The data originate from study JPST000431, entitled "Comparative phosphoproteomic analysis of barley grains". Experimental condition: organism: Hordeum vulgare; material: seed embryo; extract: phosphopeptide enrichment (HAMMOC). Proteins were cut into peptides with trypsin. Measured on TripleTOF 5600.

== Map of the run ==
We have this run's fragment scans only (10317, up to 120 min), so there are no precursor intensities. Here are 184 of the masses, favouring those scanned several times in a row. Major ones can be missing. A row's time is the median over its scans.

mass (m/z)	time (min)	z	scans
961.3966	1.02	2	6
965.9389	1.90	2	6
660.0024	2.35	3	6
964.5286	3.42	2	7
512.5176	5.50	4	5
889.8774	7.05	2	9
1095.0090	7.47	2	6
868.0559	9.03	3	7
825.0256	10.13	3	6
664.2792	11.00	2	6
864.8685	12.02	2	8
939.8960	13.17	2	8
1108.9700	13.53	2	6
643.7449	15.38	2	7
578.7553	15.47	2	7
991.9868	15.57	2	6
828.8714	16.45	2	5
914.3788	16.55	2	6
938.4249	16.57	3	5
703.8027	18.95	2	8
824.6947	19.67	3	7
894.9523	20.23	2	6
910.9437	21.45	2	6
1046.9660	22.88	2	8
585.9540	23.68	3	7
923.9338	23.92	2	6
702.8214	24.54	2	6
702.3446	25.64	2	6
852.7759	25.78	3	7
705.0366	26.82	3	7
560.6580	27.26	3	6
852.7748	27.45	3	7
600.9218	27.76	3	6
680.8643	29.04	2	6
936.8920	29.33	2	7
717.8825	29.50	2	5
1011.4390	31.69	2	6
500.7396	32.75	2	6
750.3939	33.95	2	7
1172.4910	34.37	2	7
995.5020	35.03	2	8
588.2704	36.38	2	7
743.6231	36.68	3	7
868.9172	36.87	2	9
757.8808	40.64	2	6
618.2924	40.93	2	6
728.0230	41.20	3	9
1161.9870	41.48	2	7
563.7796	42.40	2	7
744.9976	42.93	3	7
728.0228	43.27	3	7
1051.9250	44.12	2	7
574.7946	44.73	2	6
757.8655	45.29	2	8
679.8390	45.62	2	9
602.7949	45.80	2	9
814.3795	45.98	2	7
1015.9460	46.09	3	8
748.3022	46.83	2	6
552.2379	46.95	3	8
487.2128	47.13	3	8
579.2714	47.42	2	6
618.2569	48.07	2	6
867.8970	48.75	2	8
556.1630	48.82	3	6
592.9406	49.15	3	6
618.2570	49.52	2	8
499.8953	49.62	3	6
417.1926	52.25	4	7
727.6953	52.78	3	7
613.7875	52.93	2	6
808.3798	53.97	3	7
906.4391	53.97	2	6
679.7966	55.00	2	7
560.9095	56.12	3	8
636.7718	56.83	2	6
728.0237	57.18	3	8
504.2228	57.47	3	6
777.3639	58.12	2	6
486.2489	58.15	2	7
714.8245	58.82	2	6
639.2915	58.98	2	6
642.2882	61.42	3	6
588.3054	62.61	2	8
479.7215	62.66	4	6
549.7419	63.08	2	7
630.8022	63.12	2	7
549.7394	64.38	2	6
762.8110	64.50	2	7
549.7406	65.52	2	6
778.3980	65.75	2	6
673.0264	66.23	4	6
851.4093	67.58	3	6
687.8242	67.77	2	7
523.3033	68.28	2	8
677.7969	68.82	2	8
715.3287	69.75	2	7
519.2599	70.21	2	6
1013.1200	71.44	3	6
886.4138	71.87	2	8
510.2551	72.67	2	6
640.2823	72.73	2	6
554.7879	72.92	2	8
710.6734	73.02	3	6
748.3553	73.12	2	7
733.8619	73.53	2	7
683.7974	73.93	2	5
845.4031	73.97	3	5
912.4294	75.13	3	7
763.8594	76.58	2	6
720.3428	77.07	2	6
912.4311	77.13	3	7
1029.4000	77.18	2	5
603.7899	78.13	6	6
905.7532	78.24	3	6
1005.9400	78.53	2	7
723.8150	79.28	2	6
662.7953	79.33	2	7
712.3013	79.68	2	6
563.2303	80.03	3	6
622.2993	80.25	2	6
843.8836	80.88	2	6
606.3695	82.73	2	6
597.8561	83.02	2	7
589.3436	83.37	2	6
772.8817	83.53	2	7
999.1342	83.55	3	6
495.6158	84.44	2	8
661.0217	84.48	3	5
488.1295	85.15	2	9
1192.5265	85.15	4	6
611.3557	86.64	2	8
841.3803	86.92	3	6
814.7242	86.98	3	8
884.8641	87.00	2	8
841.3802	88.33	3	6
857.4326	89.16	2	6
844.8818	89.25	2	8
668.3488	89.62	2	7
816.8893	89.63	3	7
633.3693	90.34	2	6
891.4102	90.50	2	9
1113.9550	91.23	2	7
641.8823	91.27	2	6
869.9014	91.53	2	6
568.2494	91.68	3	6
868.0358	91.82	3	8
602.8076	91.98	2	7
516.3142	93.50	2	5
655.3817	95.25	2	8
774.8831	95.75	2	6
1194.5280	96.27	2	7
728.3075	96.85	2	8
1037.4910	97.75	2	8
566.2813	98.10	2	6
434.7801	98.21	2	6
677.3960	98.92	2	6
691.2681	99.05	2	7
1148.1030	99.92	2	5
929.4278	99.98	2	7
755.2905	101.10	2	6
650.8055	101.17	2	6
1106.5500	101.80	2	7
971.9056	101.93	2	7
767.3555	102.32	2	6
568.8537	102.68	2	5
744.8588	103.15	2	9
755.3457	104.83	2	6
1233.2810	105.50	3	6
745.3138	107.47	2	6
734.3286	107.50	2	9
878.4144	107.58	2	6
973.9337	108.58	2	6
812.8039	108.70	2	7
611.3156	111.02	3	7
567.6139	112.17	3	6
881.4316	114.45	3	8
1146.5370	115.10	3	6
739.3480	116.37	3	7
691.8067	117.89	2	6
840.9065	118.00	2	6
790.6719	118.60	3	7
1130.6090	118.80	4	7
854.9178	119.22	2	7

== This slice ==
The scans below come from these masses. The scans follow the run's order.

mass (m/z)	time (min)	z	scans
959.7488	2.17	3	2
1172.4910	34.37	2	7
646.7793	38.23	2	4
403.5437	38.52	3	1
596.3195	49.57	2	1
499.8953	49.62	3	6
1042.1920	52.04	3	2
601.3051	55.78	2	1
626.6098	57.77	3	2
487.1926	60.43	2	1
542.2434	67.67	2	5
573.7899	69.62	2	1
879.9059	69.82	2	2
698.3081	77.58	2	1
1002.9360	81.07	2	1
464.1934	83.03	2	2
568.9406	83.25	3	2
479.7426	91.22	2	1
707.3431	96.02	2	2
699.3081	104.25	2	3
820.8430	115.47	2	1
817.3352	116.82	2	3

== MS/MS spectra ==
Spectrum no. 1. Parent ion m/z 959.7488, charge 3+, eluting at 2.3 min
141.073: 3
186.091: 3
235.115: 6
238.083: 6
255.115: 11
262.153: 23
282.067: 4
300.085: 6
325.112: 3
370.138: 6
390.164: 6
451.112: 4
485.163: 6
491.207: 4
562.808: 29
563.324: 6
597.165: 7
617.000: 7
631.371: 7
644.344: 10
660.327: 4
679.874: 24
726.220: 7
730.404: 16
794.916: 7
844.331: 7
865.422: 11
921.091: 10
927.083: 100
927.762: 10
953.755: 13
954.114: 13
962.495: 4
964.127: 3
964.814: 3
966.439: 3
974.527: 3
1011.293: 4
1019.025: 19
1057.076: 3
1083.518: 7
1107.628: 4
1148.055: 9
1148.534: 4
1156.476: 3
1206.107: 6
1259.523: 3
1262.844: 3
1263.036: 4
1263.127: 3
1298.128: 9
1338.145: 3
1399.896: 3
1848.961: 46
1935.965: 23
Best hit: NAS[+79.9663]DDEETSPYETPHPNIRPVGESR (confident, 99%)
Peak annotations: precursor-H3PO4(3+) at 927.083; y16 at 1848.961; y10(2+) at 562.808; y12(2+) at 679.874; y2 at 262.153; y17 at 1935.965; y18(2+) at 1019.025; y13(2+) at 730.404; precursor-H2O(3+) at 953.755; b3-H3PO4 at 255.115; y6 at 644.344; y20(2+) at 1148.055; y19(2+) at 1083.518; y14(2+) at 794.916; b4-H3PO4 at 370.138; b5-H3PO4 at 485.163; b9-H2O at 1011.293; b2 at 186.091

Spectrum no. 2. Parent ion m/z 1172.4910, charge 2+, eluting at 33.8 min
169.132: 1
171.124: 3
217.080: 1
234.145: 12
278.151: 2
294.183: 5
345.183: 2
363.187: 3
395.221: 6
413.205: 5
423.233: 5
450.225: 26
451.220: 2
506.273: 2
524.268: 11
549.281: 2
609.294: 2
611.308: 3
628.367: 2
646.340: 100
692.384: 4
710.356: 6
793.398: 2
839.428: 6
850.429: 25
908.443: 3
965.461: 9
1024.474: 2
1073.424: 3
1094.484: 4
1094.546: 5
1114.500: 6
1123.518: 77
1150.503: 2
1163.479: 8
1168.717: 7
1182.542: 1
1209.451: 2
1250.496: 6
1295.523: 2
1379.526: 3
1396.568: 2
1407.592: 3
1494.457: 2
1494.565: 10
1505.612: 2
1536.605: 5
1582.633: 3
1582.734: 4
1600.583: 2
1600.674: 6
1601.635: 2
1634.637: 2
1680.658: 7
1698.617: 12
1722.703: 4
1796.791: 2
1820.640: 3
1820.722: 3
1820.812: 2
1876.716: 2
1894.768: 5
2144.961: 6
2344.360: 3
Best hit: TPPVESVES[+79.9663]EDEDGFPVSESK (confident, 99%)
Peak annotations: y6 at 646.340; precursor-H3PO4(2+) at 1123.518; y4 at 450.225; y8 at 850.429; y2 at 234.145; b15 at 1698.617; b5 at 524.268; b13 at 1494.565; y9 at 965.461; precursor-H2O(2+) at 1163.479; b15-H2O at 1680.658; b11 at 1250.496; b15-H3PO4 at 1600.674; y20-H3PO4 at 2144.961; b8 at 839.428; PVES internal at 413.205; PPV internal at 294.183; b17 at 1894.768; y14-H3PO4 at 1536.605; y10 at 1094.484; y16-H3PO4 at 1722.703; y16 at 1820.722; b9-H3PO4 at 908.443; y19(2+) at 1073.424; y3 at 363.187; b6 at 611.308; b12 at 1379.526; y13-H3PO4 at 1407.592; y14 at 1634.637; y7 at 793.398; y5 at 549.281; b3-H2O at 278.151; y3-H2O at 345.183; b13-H3PO4 at 1396.568; b17-H3PO4 at 1796.791; b17-H2O at 1876.716; ES internal at 217.080

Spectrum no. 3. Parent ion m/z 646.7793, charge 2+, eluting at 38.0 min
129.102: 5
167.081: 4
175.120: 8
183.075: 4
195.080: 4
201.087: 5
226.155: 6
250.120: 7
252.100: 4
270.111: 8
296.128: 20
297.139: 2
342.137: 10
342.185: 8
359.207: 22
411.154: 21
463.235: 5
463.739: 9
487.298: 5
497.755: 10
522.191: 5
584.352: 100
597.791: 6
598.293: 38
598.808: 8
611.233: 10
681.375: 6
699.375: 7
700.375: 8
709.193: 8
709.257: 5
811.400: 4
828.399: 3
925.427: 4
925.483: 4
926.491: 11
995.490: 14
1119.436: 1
Best hit: AES[+79.9663]PEDPKPSR (confident, 99%)
Peak annotations: y5 at 584.352; y3 at 359.207; b6-H3PO4 at 611.233; y9-H3PO4(2+) at 497.755; b3-H3PO4 at 270.111; y1 at 175.120; y6 at 699.375; y6-H2O at 681.375; PK internal at 226.155; precursor-H3PO4(2+) at 597.791; y4 at 487.298; y8(2+) at 463.235; b2 at 201.087; y7-NH3 at 811.400; y8 at 925.483; b2-H2O at 183.075

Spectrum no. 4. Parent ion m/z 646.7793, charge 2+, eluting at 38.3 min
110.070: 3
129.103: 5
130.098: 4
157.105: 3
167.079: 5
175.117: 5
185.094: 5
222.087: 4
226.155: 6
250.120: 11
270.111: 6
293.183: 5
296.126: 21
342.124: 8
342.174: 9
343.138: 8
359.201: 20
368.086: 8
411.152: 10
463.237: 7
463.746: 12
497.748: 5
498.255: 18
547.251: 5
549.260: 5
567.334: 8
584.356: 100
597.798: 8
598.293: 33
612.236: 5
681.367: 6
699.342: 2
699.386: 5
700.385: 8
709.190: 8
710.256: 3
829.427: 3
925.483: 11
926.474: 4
The same precursor as scan 3 and at about the same time. The peaks in common include that scan's y1, y3, y5, y6, y8 and y8(2+).
Best hit: AES[+79.9663]PEDPKPSR (confident, 99%)
Peak annotations: y5 at 584.356; y3 at 359.201; y8 at 925.483; y3-NH3 at 342.174; precursor-H3PO4(2+) at 597.798; b3 at 368.086; y5-NH3 at 567.334; y8(2+) at 463.237; b3-H3PO4 at 270.111; PK internal at 226.155; y6-H2O at 681.367; PS internal at 185.094; y6 at 699.386; y1 at 175.117; y9-H3PO4(2+) at 497.748

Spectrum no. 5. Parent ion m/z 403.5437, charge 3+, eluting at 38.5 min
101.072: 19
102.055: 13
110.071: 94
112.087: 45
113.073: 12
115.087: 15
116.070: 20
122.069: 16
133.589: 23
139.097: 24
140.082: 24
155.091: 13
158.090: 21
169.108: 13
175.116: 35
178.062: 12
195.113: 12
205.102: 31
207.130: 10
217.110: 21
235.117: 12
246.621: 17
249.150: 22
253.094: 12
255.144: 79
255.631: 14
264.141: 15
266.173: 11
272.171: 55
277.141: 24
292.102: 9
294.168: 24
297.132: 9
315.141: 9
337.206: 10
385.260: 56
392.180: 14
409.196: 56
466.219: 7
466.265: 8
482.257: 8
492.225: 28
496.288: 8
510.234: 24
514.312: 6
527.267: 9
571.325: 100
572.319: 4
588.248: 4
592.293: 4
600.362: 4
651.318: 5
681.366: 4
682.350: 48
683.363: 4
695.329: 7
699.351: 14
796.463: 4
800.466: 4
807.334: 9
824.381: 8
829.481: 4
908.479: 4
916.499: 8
Best hit: RHDTQGELPR (confident, 99%)
Peak annotations: y5 at 571.325; immonium H at 110.071; y2-NH3 at 255.144; b3 at 409.196; y3 at 385.260; y2 at 272.171; y6-NH3 at 682.350; immonium R-NH3 at 112.087; y1 at 175.116; b3(2+) at 205.102; b4-H2O at 492.225; b2 at 294.168; b4 at 510.234; b2-NH3 at 277.141; y1-NH3 at 158.090; immonium Q at 101.072; b4-H2O(2+) at 246.621; immonium E at 102.055; HD internal at 253.094; a2 at 266.173; b7-NH3 at 807.334; y4-H2O at 496.288; b6 at 695.329; y6-H2O at 681.366

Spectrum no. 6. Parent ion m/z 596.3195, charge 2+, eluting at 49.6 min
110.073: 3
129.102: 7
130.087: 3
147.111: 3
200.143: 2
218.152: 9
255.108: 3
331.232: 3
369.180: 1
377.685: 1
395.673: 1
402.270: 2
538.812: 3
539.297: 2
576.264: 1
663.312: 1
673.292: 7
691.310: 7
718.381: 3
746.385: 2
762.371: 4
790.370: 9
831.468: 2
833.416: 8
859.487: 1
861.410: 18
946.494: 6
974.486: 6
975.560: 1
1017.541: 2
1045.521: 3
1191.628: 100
Best hit: DRTGSSSVAIAK (confident, 99%)
Peak annotations: precursor at 1191.628; b9 at 861.410; y2 at 218.152; b8 at 790.370; a9 at 833.416; y1-H2O at 129.102; b7-H2O at 673.292; b7 at 691.310; a10 at 946.494; b10 at 974.486; a8 at 762.371; y1 at 147.111; b11 at 1045.521; y1-NH3 at 130.087; b2-NH3 at 255.108; y3 at 331.232; y11(2+) at 538.812; y4 at 402.270

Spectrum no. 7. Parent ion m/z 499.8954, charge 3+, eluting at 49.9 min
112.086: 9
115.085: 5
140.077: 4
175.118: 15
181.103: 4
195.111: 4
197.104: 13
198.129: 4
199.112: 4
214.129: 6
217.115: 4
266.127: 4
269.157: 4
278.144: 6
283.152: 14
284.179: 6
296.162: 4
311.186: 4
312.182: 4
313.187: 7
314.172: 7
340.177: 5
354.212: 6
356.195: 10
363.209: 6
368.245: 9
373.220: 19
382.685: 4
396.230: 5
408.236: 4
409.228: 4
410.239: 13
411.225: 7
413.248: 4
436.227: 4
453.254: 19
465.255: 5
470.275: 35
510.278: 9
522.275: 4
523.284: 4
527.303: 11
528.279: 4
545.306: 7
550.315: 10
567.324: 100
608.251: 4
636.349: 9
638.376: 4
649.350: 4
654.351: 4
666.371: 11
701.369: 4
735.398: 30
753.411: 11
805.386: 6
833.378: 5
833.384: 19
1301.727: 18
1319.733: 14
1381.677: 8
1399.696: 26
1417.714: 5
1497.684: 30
Best hit: GRS[+79.9663]INRS[+79.9663]PPPTR (confident, 99%)
Peak annotations: y5 at 567.324; y4 at 470.275; y3 at 373.220; y4-NH3 at 453.254; y1 at 175.118; b3-H3PO4 at 283.152; b2-NH3 at 197.104; b6-H3PO4 at 666.371; y3-NH3 at 356.195; b5-H3PO4 at 510.278; immonium R-NH3 at 112.086; y6-H3PO4 at 636.349; b2 at 214.129; b7-H3PO4 at 833.378; b4-H3PO4 at 396.230; PP internal at 195.111; b6(2+) at 382.685; PPT internal at 296.162; b5 at 608.251

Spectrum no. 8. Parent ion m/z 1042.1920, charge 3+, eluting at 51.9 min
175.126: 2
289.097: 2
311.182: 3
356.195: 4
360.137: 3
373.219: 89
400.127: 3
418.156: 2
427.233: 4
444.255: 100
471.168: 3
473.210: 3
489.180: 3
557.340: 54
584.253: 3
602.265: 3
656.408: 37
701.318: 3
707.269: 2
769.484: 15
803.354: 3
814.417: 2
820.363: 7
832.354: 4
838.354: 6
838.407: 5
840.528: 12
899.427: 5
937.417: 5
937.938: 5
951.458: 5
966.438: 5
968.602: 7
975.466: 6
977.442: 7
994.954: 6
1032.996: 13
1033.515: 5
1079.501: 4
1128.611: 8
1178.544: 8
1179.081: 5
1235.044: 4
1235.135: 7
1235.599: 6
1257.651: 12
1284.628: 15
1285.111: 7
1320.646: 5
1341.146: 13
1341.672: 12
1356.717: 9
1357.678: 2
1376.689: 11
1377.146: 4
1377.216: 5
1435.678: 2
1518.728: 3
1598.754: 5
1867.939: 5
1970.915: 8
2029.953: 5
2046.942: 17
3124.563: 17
Best hit: TATFC[+57.0215]SGILQQLDYGLVEC[+57.0215]QALVLAPTR (fairly confident, 90%)
Peak annotations: y4 at 444.255; y3 at 373.219; y5 at 557.340; y6 at 656.408; precursor at 3124.563; y7 at 769.484; y8 at 840.528; y11 at 1257.651; y12 at 1356.717; y10 at 1128.611; b8-H2O at 820.363; y9 at 968.602; b9 at 951.458; b12 at 1320.646; b17 at 1867.939; b14 at 1598.754; b10 at 1079.501; y3-NH3 at 356.195; y4-NH3 at 427.233; C[+57.0215]Q internal at 289.097; b7-H2O at 707.269; b13 at 1435.678

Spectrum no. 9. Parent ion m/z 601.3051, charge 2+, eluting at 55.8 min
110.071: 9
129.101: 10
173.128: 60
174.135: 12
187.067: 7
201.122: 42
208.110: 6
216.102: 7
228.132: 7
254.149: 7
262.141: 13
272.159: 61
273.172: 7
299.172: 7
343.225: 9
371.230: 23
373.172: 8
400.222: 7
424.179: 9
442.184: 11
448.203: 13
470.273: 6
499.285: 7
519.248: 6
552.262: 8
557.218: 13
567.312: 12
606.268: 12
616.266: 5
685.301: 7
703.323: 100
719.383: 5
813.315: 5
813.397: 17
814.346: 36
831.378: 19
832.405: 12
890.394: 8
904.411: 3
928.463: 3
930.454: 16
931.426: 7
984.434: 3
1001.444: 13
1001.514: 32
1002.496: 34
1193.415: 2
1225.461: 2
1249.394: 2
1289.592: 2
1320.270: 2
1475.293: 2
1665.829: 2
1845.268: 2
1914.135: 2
Best hit: TVAVQPSAGEDK (confident, 99%)
Peak annotations: y7 at 703.323; b3 at 272.159; a2 at 173.128; b2 at 201.122; y8-NH3 at 814.346; b4 at 371.230; y8 at 831.378; y9 at 930.454; y4 at 448.203; PSAGED internal at 557.218; y2 at 262.141; y6 at 606.268; y1-H2O at 129.101; y3-H2O at 373.172; AVQ internal at 299.172; VQ internal at 228.132; b3-H2O at 254.149; b5 at 499.285; y5 at 519.248

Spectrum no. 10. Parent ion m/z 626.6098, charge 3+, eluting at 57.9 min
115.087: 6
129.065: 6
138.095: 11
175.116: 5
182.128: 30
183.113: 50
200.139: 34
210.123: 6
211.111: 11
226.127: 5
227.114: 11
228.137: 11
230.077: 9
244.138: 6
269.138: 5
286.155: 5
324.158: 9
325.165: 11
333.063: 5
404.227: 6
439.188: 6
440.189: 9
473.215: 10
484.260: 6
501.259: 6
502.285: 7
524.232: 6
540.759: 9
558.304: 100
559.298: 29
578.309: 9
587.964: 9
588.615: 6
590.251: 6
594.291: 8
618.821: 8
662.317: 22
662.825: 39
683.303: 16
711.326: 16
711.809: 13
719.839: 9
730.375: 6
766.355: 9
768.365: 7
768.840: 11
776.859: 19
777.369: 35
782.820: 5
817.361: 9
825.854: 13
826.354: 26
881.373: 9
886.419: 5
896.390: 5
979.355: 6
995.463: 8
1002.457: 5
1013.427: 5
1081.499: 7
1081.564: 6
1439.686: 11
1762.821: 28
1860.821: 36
Best hit: QVNDSRPPSS[+79.9663]GDGPTQR (tentative, 55%); alternatively QVNDSRPPS[+79.9663]SGDGPTQR (doubtful, 35%); alternatively QVNDS[+79.9663]RPPSSGDGPTQR (doubtful, 10%)
Peak annotations for the first candidate: y5 at 558.304; a2 at 200.139; y13-H3PO4(2+) at 662.317; y15-H3PO4(2+) at 776.859; b6-NH3 at 683.303; y13(2+) at 711.326; y15(2+) at 825.854; b2-NH3 at 211.111; b2 at 228.137; y14(2+) at 768.840; NDSR internal at 473.215; b4-NH3 at 440.189; y14-H3PO4(2+) at 719.839; y11-H3PO4(2+) at 540.759; GDG internal at 230.077; y12-H3PO4(2+) at 618.821; b2-H2O at 210.123; b4-H2O at 439.188; y3 at 404.227; y4-NH3 at 484.260; y1 at 175.116; y2-NH3 at 286.155; y9-H3PO4 at 886.419

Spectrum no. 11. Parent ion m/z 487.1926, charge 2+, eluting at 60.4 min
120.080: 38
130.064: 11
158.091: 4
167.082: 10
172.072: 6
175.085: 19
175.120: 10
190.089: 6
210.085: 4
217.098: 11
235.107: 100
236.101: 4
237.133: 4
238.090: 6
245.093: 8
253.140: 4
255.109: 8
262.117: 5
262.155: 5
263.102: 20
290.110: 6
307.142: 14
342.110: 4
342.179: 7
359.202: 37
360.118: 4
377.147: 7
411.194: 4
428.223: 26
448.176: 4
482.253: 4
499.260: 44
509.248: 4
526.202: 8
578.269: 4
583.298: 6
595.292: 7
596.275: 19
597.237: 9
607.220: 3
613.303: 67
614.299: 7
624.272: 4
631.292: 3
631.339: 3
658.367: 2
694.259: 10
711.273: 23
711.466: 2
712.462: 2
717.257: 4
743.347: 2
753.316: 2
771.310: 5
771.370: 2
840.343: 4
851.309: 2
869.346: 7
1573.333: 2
Best hit: DFNAS[+79.9663]PSR (confident, 99%)
Peak annotations: a2 at 235.107; y6-H3PO4 at 613.303; y5-H3PO4 at 499.260; immonium F at 120.080; y3 at 359.202; y4-H3PO4 at 428.223; y6 at 711.273; b2 at 263.102; y1 at 175.120; y6-NH3 at 694.259; y5 at 597.237; y4 at 526.202; b2-H2O at 245.093; b3 at 377.147; y3-NH3 at 342.179; y2 at 262.155; FN internal at 262.117; y7-H2O at 840.343; y1-NH3 at 158.091; b3-NH3 at 360.118; b4 at 448.176

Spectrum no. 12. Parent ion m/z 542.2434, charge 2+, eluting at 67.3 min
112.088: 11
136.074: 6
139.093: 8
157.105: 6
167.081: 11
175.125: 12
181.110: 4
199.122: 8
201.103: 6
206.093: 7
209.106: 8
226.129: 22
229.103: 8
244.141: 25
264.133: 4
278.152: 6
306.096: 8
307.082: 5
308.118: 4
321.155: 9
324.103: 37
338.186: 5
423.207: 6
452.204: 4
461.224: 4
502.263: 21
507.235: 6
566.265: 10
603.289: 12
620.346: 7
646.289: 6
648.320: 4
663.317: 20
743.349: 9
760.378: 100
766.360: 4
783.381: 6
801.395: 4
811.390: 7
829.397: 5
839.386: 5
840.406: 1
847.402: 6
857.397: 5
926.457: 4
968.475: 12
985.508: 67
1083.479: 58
Best hit: RS[+79.9663]PPPMYR (confident, 99%)
Peak annotations: y6 at 760.378; b2 at 324.103; b2-H3PO4 at 226.129; y5 at 663.317; y4 at 566.265; y2-NH3 at 321.155; y6-NH3 at 743.349; b2-H2O at 306.096; b7-H3PO4 at 811.390; immonium Y at 136.074; y5-NH3 at 646.289; y1-H2O at 157.105; b2-NH3 at 307.082; y2 at 338.186; y7-H3PO4 at 829.397; b6-H3PO4 at 648.320; y3-NH3 at 452.204

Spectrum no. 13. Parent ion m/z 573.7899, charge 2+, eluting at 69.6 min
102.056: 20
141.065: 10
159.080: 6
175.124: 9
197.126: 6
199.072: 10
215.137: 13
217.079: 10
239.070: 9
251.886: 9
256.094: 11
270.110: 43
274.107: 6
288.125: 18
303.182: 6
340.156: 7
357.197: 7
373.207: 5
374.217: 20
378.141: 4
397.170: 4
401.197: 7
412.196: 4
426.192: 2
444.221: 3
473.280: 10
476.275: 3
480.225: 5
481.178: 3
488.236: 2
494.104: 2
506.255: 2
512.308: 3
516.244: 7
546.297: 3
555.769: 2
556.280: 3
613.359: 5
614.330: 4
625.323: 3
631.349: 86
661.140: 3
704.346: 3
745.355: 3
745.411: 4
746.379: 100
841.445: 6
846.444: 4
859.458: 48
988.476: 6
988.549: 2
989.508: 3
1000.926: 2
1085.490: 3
Best hit: ASEIDGTVAQR (confident, 99%)
Peak annotations: y7 at 746.379; y6 at 631.349; y8 at 859.458; b3-H2O at 270.110; immonium E at 102.056; y3 at 374.217; b2-H2O at 141.065; SE-H2O internal at 199.072; SE internal at 217.079; y4 at 473.280; b4 at 401.197; y2 at 303.182; y8-H2O at 841.445; a4 at 373.207; y6-NH3 at 614.330

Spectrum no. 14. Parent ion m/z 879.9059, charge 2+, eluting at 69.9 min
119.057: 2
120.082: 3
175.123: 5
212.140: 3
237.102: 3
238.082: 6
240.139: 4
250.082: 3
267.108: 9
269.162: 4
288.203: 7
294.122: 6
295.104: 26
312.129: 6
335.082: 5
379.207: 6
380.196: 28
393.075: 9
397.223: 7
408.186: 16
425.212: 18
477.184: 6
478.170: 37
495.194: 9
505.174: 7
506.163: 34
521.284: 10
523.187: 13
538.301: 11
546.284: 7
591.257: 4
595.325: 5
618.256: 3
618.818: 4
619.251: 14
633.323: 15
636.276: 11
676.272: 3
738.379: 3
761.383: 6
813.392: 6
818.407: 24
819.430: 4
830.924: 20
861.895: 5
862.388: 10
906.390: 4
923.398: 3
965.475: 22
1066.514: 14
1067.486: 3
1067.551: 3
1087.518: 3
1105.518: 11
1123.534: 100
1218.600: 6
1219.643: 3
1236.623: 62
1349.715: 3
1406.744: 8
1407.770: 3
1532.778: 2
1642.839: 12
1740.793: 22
Best hit: QGS[+79.9663]GIIGTFGQSEELR (confident, 99%)
Peak annotations: y10 at 1123.534; y11 at 1236.623; b5-NH3 at 506.163; y7 at 818.407; y8 at 965.475; precursor-H3PO4(2+) at 830.924; b5-H3PO4 at 425.212; y5 at 633.323; b6-NH3 at 619.251; y9 at 1066.514; b5 at 523.187; b6 at 636.276; b6-H3PO4 at 538.301; y10-H2O at 1105.518; a5 at 495.194; b4-NH3 at 393.075; y13 at 1406.744; b5-H2O at 505.174; y4 at 546.284; y2 at 288.203; y6 at 761.383; b4-H3PO4 at 312.129; y11-H2O at 1218.600; b7-H3PO4 at 595.325; b3-H2O at 335.082; y11(2+) at 618.818; b9-H2O at 923.398; b6-H2O at 618.256; b7-NH3 at 676.272; y14-H3PO4(2+) at 738.379; y12 at 1349.715; immonium F at 120.082; y15-H3PO4 at 1532.778

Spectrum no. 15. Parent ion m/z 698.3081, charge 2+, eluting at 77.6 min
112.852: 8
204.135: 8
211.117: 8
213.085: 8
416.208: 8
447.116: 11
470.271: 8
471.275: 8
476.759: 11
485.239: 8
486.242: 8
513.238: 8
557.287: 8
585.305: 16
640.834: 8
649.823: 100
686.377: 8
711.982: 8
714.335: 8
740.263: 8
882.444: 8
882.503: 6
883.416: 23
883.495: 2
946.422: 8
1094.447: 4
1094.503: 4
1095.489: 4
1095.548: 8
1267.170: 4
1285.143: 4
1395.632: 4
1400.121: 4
Best hit: RALEDEVS[+79.9663]PDGK (leaning, 80%)
Peak annotations: b5 at 585.305; y2 at 204.135; b2-NH3 at 211.117; y4 at 416.208; b4 at 470.271; y5-H3PO4 at 485.239; b6 at 714.335; b8-H3PO4 at 882.444; b10-H3PO4 at 1094.503

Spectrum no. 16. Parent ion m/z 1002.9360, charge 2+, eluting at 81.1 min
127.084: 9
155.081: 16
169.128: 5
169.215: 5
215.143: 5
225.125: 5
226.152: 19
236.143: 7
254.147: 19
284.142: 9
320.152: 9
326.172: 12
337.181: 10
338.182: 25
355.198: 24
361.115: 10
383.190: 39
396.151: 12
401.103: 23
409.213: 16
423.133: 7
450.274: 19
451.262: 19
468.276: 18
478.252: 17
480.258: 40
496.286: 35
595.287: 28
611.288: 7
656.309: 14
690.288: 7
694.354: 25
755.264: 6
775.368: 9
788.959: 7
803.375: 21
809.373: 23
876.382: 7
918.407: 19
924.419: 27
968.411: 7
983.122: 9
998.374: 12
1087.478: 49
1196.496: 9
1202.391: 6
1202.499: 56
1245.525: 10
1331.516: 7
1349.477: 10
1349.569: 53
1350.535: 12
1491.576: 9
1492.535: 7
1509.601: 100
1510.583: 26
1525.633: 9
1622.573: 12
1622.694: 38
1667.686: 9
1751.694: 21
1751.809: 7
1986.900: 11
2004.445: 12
Best hit: GPVEIC[+57.0215]FDYDDVDAAYR (confident, 99%)
Peak annotations: y12 at 1509.601; y10 at 1202.499; y11 at 1349.569; y9 at 1087.478; y4 at 480.258; b4 at 383.190; y13 at 1622.694; b5 at 496.286; y5 at 595.287; y8 at 924.419; y2 at 338.182; y6 at 694.354; a4 at 355.198; y7 at 809.373; y14 at 1751.694; b7 at 803.375; b8 at 918.407; a3 at 226.152; b3 at 254.147; y3 at 409.213; b2 at 155.081; b6 at 656.309; PVE internal at 326.172; b10 at 1196.496; b13 at 1525.633; b15 at 1667.686; y12-H2O at 1491.576; b3-H2O at 236.143; C[+57.0215]FD internal at 423.133

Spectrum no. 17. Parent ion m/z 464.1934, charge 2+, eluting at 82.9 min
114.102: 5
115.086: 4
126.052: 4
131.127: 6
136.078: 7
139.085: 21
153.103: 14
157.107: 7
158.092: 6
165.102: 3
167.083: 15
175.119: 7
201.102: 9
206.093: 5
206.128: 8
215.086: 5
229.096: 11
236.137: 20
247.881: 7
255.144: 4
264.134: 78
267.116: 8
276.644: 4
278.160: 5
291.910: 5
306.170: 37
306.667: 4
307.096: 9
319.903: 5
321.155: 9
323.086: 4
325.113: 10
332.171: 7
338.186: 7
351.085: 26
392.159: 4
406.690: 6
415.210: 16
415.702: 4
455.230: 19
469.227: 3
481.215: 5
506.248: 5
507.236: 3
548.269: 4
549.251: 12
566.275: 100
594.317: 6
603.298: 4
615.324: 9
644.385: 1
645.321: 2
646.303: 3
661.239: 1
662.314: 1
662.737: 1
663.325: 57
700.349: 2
Against scan 12, the neutral mass is about 156.10 Da lighter. Shared peaks include scan 12's y2, y4 and y5.
Best hit: S[+79.9663]PPPMYR (fairly confident, 90%)
Peak annotations: y4 at 566.275; b3-H3PO4 at 264.134; y5 at 663.325; precursor-H3PO4(2+) at 415.210; b2-H3PO4 at 167.083; y4-NH3 at 549.251; y2-NH3 at 321.155; y1 at 175.119; immonium Y at 136.078; y5(2+) at 332.171; y2 at 338.186; y1-NH3 at 158.092; y4-H2O at 548.269; y5-NH3 at 646.303; y3 at 469.227

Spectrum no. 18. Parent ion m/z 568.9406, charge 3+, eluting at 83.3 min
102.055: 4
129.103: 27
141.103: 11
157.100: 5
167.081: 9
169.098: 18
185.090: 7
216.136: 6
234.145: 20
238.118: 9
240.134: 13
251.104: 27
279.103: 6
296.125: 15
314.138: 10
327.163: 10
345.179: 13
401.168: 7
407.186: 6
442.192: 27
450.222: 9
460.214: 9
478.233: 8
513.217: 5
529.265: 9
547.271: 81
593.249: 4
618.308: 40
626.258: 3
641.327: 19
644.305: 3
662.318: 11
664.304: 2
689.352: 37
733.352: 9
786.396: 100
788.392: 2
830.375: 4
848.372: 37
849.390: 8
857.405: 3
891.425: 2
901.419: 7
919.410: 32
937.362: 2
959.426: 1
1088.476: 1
Best hit: DYKPSAADAPAAPSESK (confident, 99%)
Peak annotations: y8 at 786.396; y5 at 547.271; y6 at 618.308; y7 at 689.352; b8 at 848.372; b9 at 919.410; a2 at 251.104; PSAAD internal at 442.192; y1-H2O at 129.103; y2 at 234.145; AP internal at 169.098; APA internal at 240.134; y7(2+) at 345.179; AP-CO internal at 141.103; b6 at 662.318; PSAA internal at 327.163; PS-H2O internal at 167.081; y4 at 450.222; y5-H2O at 529.265; b7 at 733.352; b9(2+) at 460.214; PSES internal at 401.168; b9-H2O at 901.419; PS internal at 185.090; b2 at 279.103; b3 at 407.186; y2-H2O at 216.136; b8-H2O at 830.375; immonium E at 102.055; b6-H2O at 644.305; a9 at 891.425

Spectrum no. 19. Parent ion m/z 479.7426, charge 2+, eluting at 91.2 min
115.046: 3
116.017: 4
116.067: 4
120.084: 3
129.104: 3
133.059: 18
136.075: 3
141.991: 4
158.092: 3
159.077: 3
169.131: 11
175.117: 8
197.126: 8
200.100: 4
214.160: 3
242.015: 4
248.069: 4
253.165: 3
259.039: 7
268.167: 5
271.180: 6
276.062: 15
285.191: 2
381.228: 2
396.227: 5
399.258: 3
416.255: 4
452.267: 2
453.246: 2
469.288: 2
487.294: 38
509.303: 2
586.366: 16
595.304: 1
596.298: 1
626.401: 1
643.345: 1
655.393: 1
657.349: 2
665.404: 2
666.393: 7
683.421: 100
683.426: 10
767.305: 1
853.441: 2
Best hit: DC[+57.0215]PVAQLR (confident, 99%)
Peak annotations: y6 at 683.421; y4 at 487.294; y5 at 586.366; b2 at 276.062; PV-CO internal at 169.131; y1 at 175.117; PV internal at 197.126; y6-NH3 at 666.393; y2-NH3 at 271.180; a2 at 248.069; AQ internal at 200.100; y3 at 416.255; y1-NH3 at 158.092; PVAQL internal at 509.303

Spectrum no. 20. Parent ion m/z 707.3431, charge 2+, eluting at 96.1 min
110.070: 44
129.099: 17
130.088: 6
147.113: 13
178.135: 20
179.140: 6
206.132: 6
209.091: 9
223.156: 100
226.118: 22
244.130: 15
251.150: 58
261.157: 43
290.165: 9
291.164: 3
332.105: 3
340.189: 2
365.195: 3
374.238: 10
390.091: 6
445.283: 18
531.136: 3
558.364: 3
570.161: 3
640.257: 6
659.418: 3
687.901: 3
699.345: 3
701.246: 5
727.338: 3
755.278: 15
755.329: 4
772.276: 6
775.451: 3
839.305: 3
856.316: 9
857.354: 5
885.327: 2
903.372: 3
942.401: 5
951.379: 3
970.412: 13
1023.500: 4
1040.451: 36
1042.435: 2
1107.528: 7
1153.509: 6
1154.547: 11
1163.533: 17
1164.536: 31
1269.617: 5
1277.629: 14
Best hit: HIGGC[+57.0215]DDTLALNK (confident, 99%)
Peak annotations: a2 at 223.156; b2 at 251.150; immonium H at 110.070; y2 at 261.157; b10 at 1040.451; y4 at 445.283; y11 at 1163.533; b7 at 755.278; y2-NH3 at 244.130; y1 at 147.113; y3 at 374.238; b8 at 856.316; b3-H2O at 290.165; y1-NH3 at 130.088; b6 at 640.257; b11 at 1153.509; b4 at 365.195; y5 at 558.364; y6 at 659.418

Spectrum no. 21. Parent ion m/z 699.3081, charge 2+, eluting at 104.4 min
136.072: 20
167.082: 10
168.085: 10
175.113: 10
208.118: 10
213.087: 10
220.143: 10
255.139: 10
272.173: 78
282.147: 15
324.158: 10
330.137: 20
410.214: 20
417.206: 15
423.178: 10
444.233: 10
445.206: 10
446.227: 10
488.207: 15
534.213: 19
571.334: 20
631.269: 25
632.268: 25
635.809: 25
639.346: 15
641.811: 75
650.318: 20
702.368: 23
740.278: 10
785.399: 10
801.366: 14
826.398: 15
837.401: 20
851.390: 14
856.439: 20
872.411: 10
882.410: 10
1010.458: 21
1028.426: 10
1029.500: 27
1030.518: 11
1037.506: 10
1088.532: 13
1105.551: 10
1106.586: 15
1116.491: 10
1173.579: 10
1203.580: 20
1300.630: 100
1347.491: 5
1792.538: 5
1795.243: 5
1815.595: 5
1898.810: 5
Best hit: PPSYADVAASS[+79.9663]PR (fairly confident, 95%)
Peak annotations: y2 at 272.173; b6 at 631.269; precursor-H3PO4(2+) at 650.318; b3 at 282.147; b8 at 801.366; b4 at 445.206; b9 at 872.411; y10 at 1116.491

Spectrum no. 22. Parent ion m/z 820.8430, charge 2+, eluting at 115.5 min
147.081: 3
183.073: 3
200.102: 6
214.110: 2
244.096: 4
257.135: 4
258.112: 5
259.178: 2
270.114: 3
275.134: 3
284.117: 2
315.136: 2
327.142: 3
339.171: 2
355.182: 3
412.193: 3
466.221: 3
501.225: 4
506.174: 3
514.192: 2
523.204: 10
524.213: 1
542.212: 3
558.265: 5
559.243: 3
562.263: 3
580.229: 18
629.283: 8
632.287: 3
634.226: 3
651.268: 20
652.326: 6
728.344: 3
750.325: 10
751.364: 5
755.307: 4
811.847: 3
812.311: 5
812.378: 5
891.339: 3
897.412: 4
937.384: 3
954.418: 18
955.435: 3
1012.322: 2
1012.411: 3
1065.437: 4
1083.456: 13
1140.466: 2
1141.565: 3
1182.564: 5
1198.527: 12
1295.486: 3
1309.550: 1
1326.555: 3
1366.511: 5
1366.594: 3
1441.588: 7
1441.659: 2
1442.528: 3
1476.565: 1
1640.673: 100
Best hit: not identified

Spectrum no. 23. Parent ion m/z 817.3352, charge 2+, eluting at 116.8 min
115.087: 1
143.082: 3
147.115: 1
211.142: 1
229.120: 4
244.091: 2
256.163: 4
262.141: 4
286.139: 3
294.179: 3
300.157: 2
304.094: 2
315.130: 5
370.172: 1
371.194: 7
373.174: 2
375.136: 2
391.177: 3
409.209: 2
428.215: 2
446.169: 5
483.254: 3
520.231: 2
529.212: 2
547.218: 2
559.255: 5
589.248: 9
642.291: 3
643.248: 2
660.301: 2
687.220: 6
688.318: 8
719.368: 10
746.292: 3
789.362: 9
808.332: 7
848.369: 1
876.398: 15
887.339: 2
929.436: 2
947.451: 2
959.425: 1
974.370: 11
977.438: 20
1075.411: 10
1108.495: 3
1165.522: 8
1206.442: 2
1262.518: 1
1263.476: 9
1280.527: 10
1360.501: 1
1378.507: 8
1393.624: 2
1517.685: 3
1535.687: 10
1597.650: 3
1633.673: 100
Best hit: AAIDGMTSTVS[+79.9663]EEDK (confident, 99%)
Peak annotations: precursor at 1633.673; y9-H3PO4 at 977.438; y8-H3PO4 at 876.398; y8 at 974.370; y9 at 1075.411; y12-H3PO4 at 1280.527; y5-H3PO4 at 589.248; y11 at 1263.476; y7-H3PO4 at 789.362; y12 at 1378.507; y6-H3PO4 at 688.318; y11-H3PO4 at 1165.522; b4 at 371.194; precursor-H2O(2+) at 808.332; y5 at 687.220; b6 at 559.255; b3 at 256.163; y2 at 262.141; ID internal at 229.120; y13(2+) at 746.292; IDG internal at 286.139; y10-H3PO4 at 1108.495; b2 at 143.082; y3 at 391.177; b7-H2O at 642.291; b5 at 428.215; b10-H2O at 929.436; b7 at 660.301; y4 at 520.231; y10 at 1206.442; b10 at 947.451; y7 at 887.339; y9-H2O(2+) at 529.212; AID internal at 300.157; DGM internal at 304.094; y13-H3PO4 at 1393.624; y3-H2O at 373.174; y1 at 147.115; a2 at 115.087; b9 at 848.369; y12-H2O at 1360.501

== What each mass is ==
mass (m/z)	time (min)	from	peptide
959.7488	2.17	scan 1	NAS[+79.9663]DDEETSPYETPHPNIRPVGESR
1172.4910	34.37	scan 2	TPPVESVES[+79.9663]EDEDGFPVSESK
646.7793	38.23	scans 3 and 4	AES[+79.9663]PEDPKPSR
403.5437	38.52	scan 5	RHDTQGELPR
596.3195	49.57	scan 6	DRTGSSSVAIAK
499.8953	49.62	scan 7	GRS[+79.9663]INRS[+79.9663]PPPTR
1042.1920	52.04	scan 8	TATFC[+57.0215]SGILQQLDYGLVEC[+57.0215]QALVLAPTR
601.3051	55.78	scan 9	TVAVQPSAGEDK
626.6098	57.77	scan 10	QVNDSRPPSS[+79.9663]GDGPTQR (site uncertain)
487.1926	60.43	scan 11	DFNAS[+79.9663]PSR
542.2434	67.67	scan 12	RS[+79.9663]PPPMYR
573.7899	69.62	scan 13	ASEIDGTVAQR
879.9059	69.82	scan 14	QGS[+79.9663]GIIGTFGQSEELR
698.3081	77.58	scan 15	RALEDEVS[+79.9663]PDGK (uncertain)
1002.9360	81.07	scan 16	GPVEIC[+57.0215]FDYDDVDAAYR
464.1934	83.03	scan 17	S[+79.9663]PPPMYR
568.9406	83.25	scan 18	DYKPSAADAPAAPSESK
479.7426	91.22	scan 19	DC[+57.0215]PVAQLR
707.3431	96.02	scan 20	HIGGC[+57.0215]DDTLALNK
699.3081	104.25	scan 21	PPSYADVAASS[+79.9663]PR
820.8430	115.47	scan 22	unknown
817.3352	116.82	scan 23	AAIDGMTSTVS[+79.9663]EEDK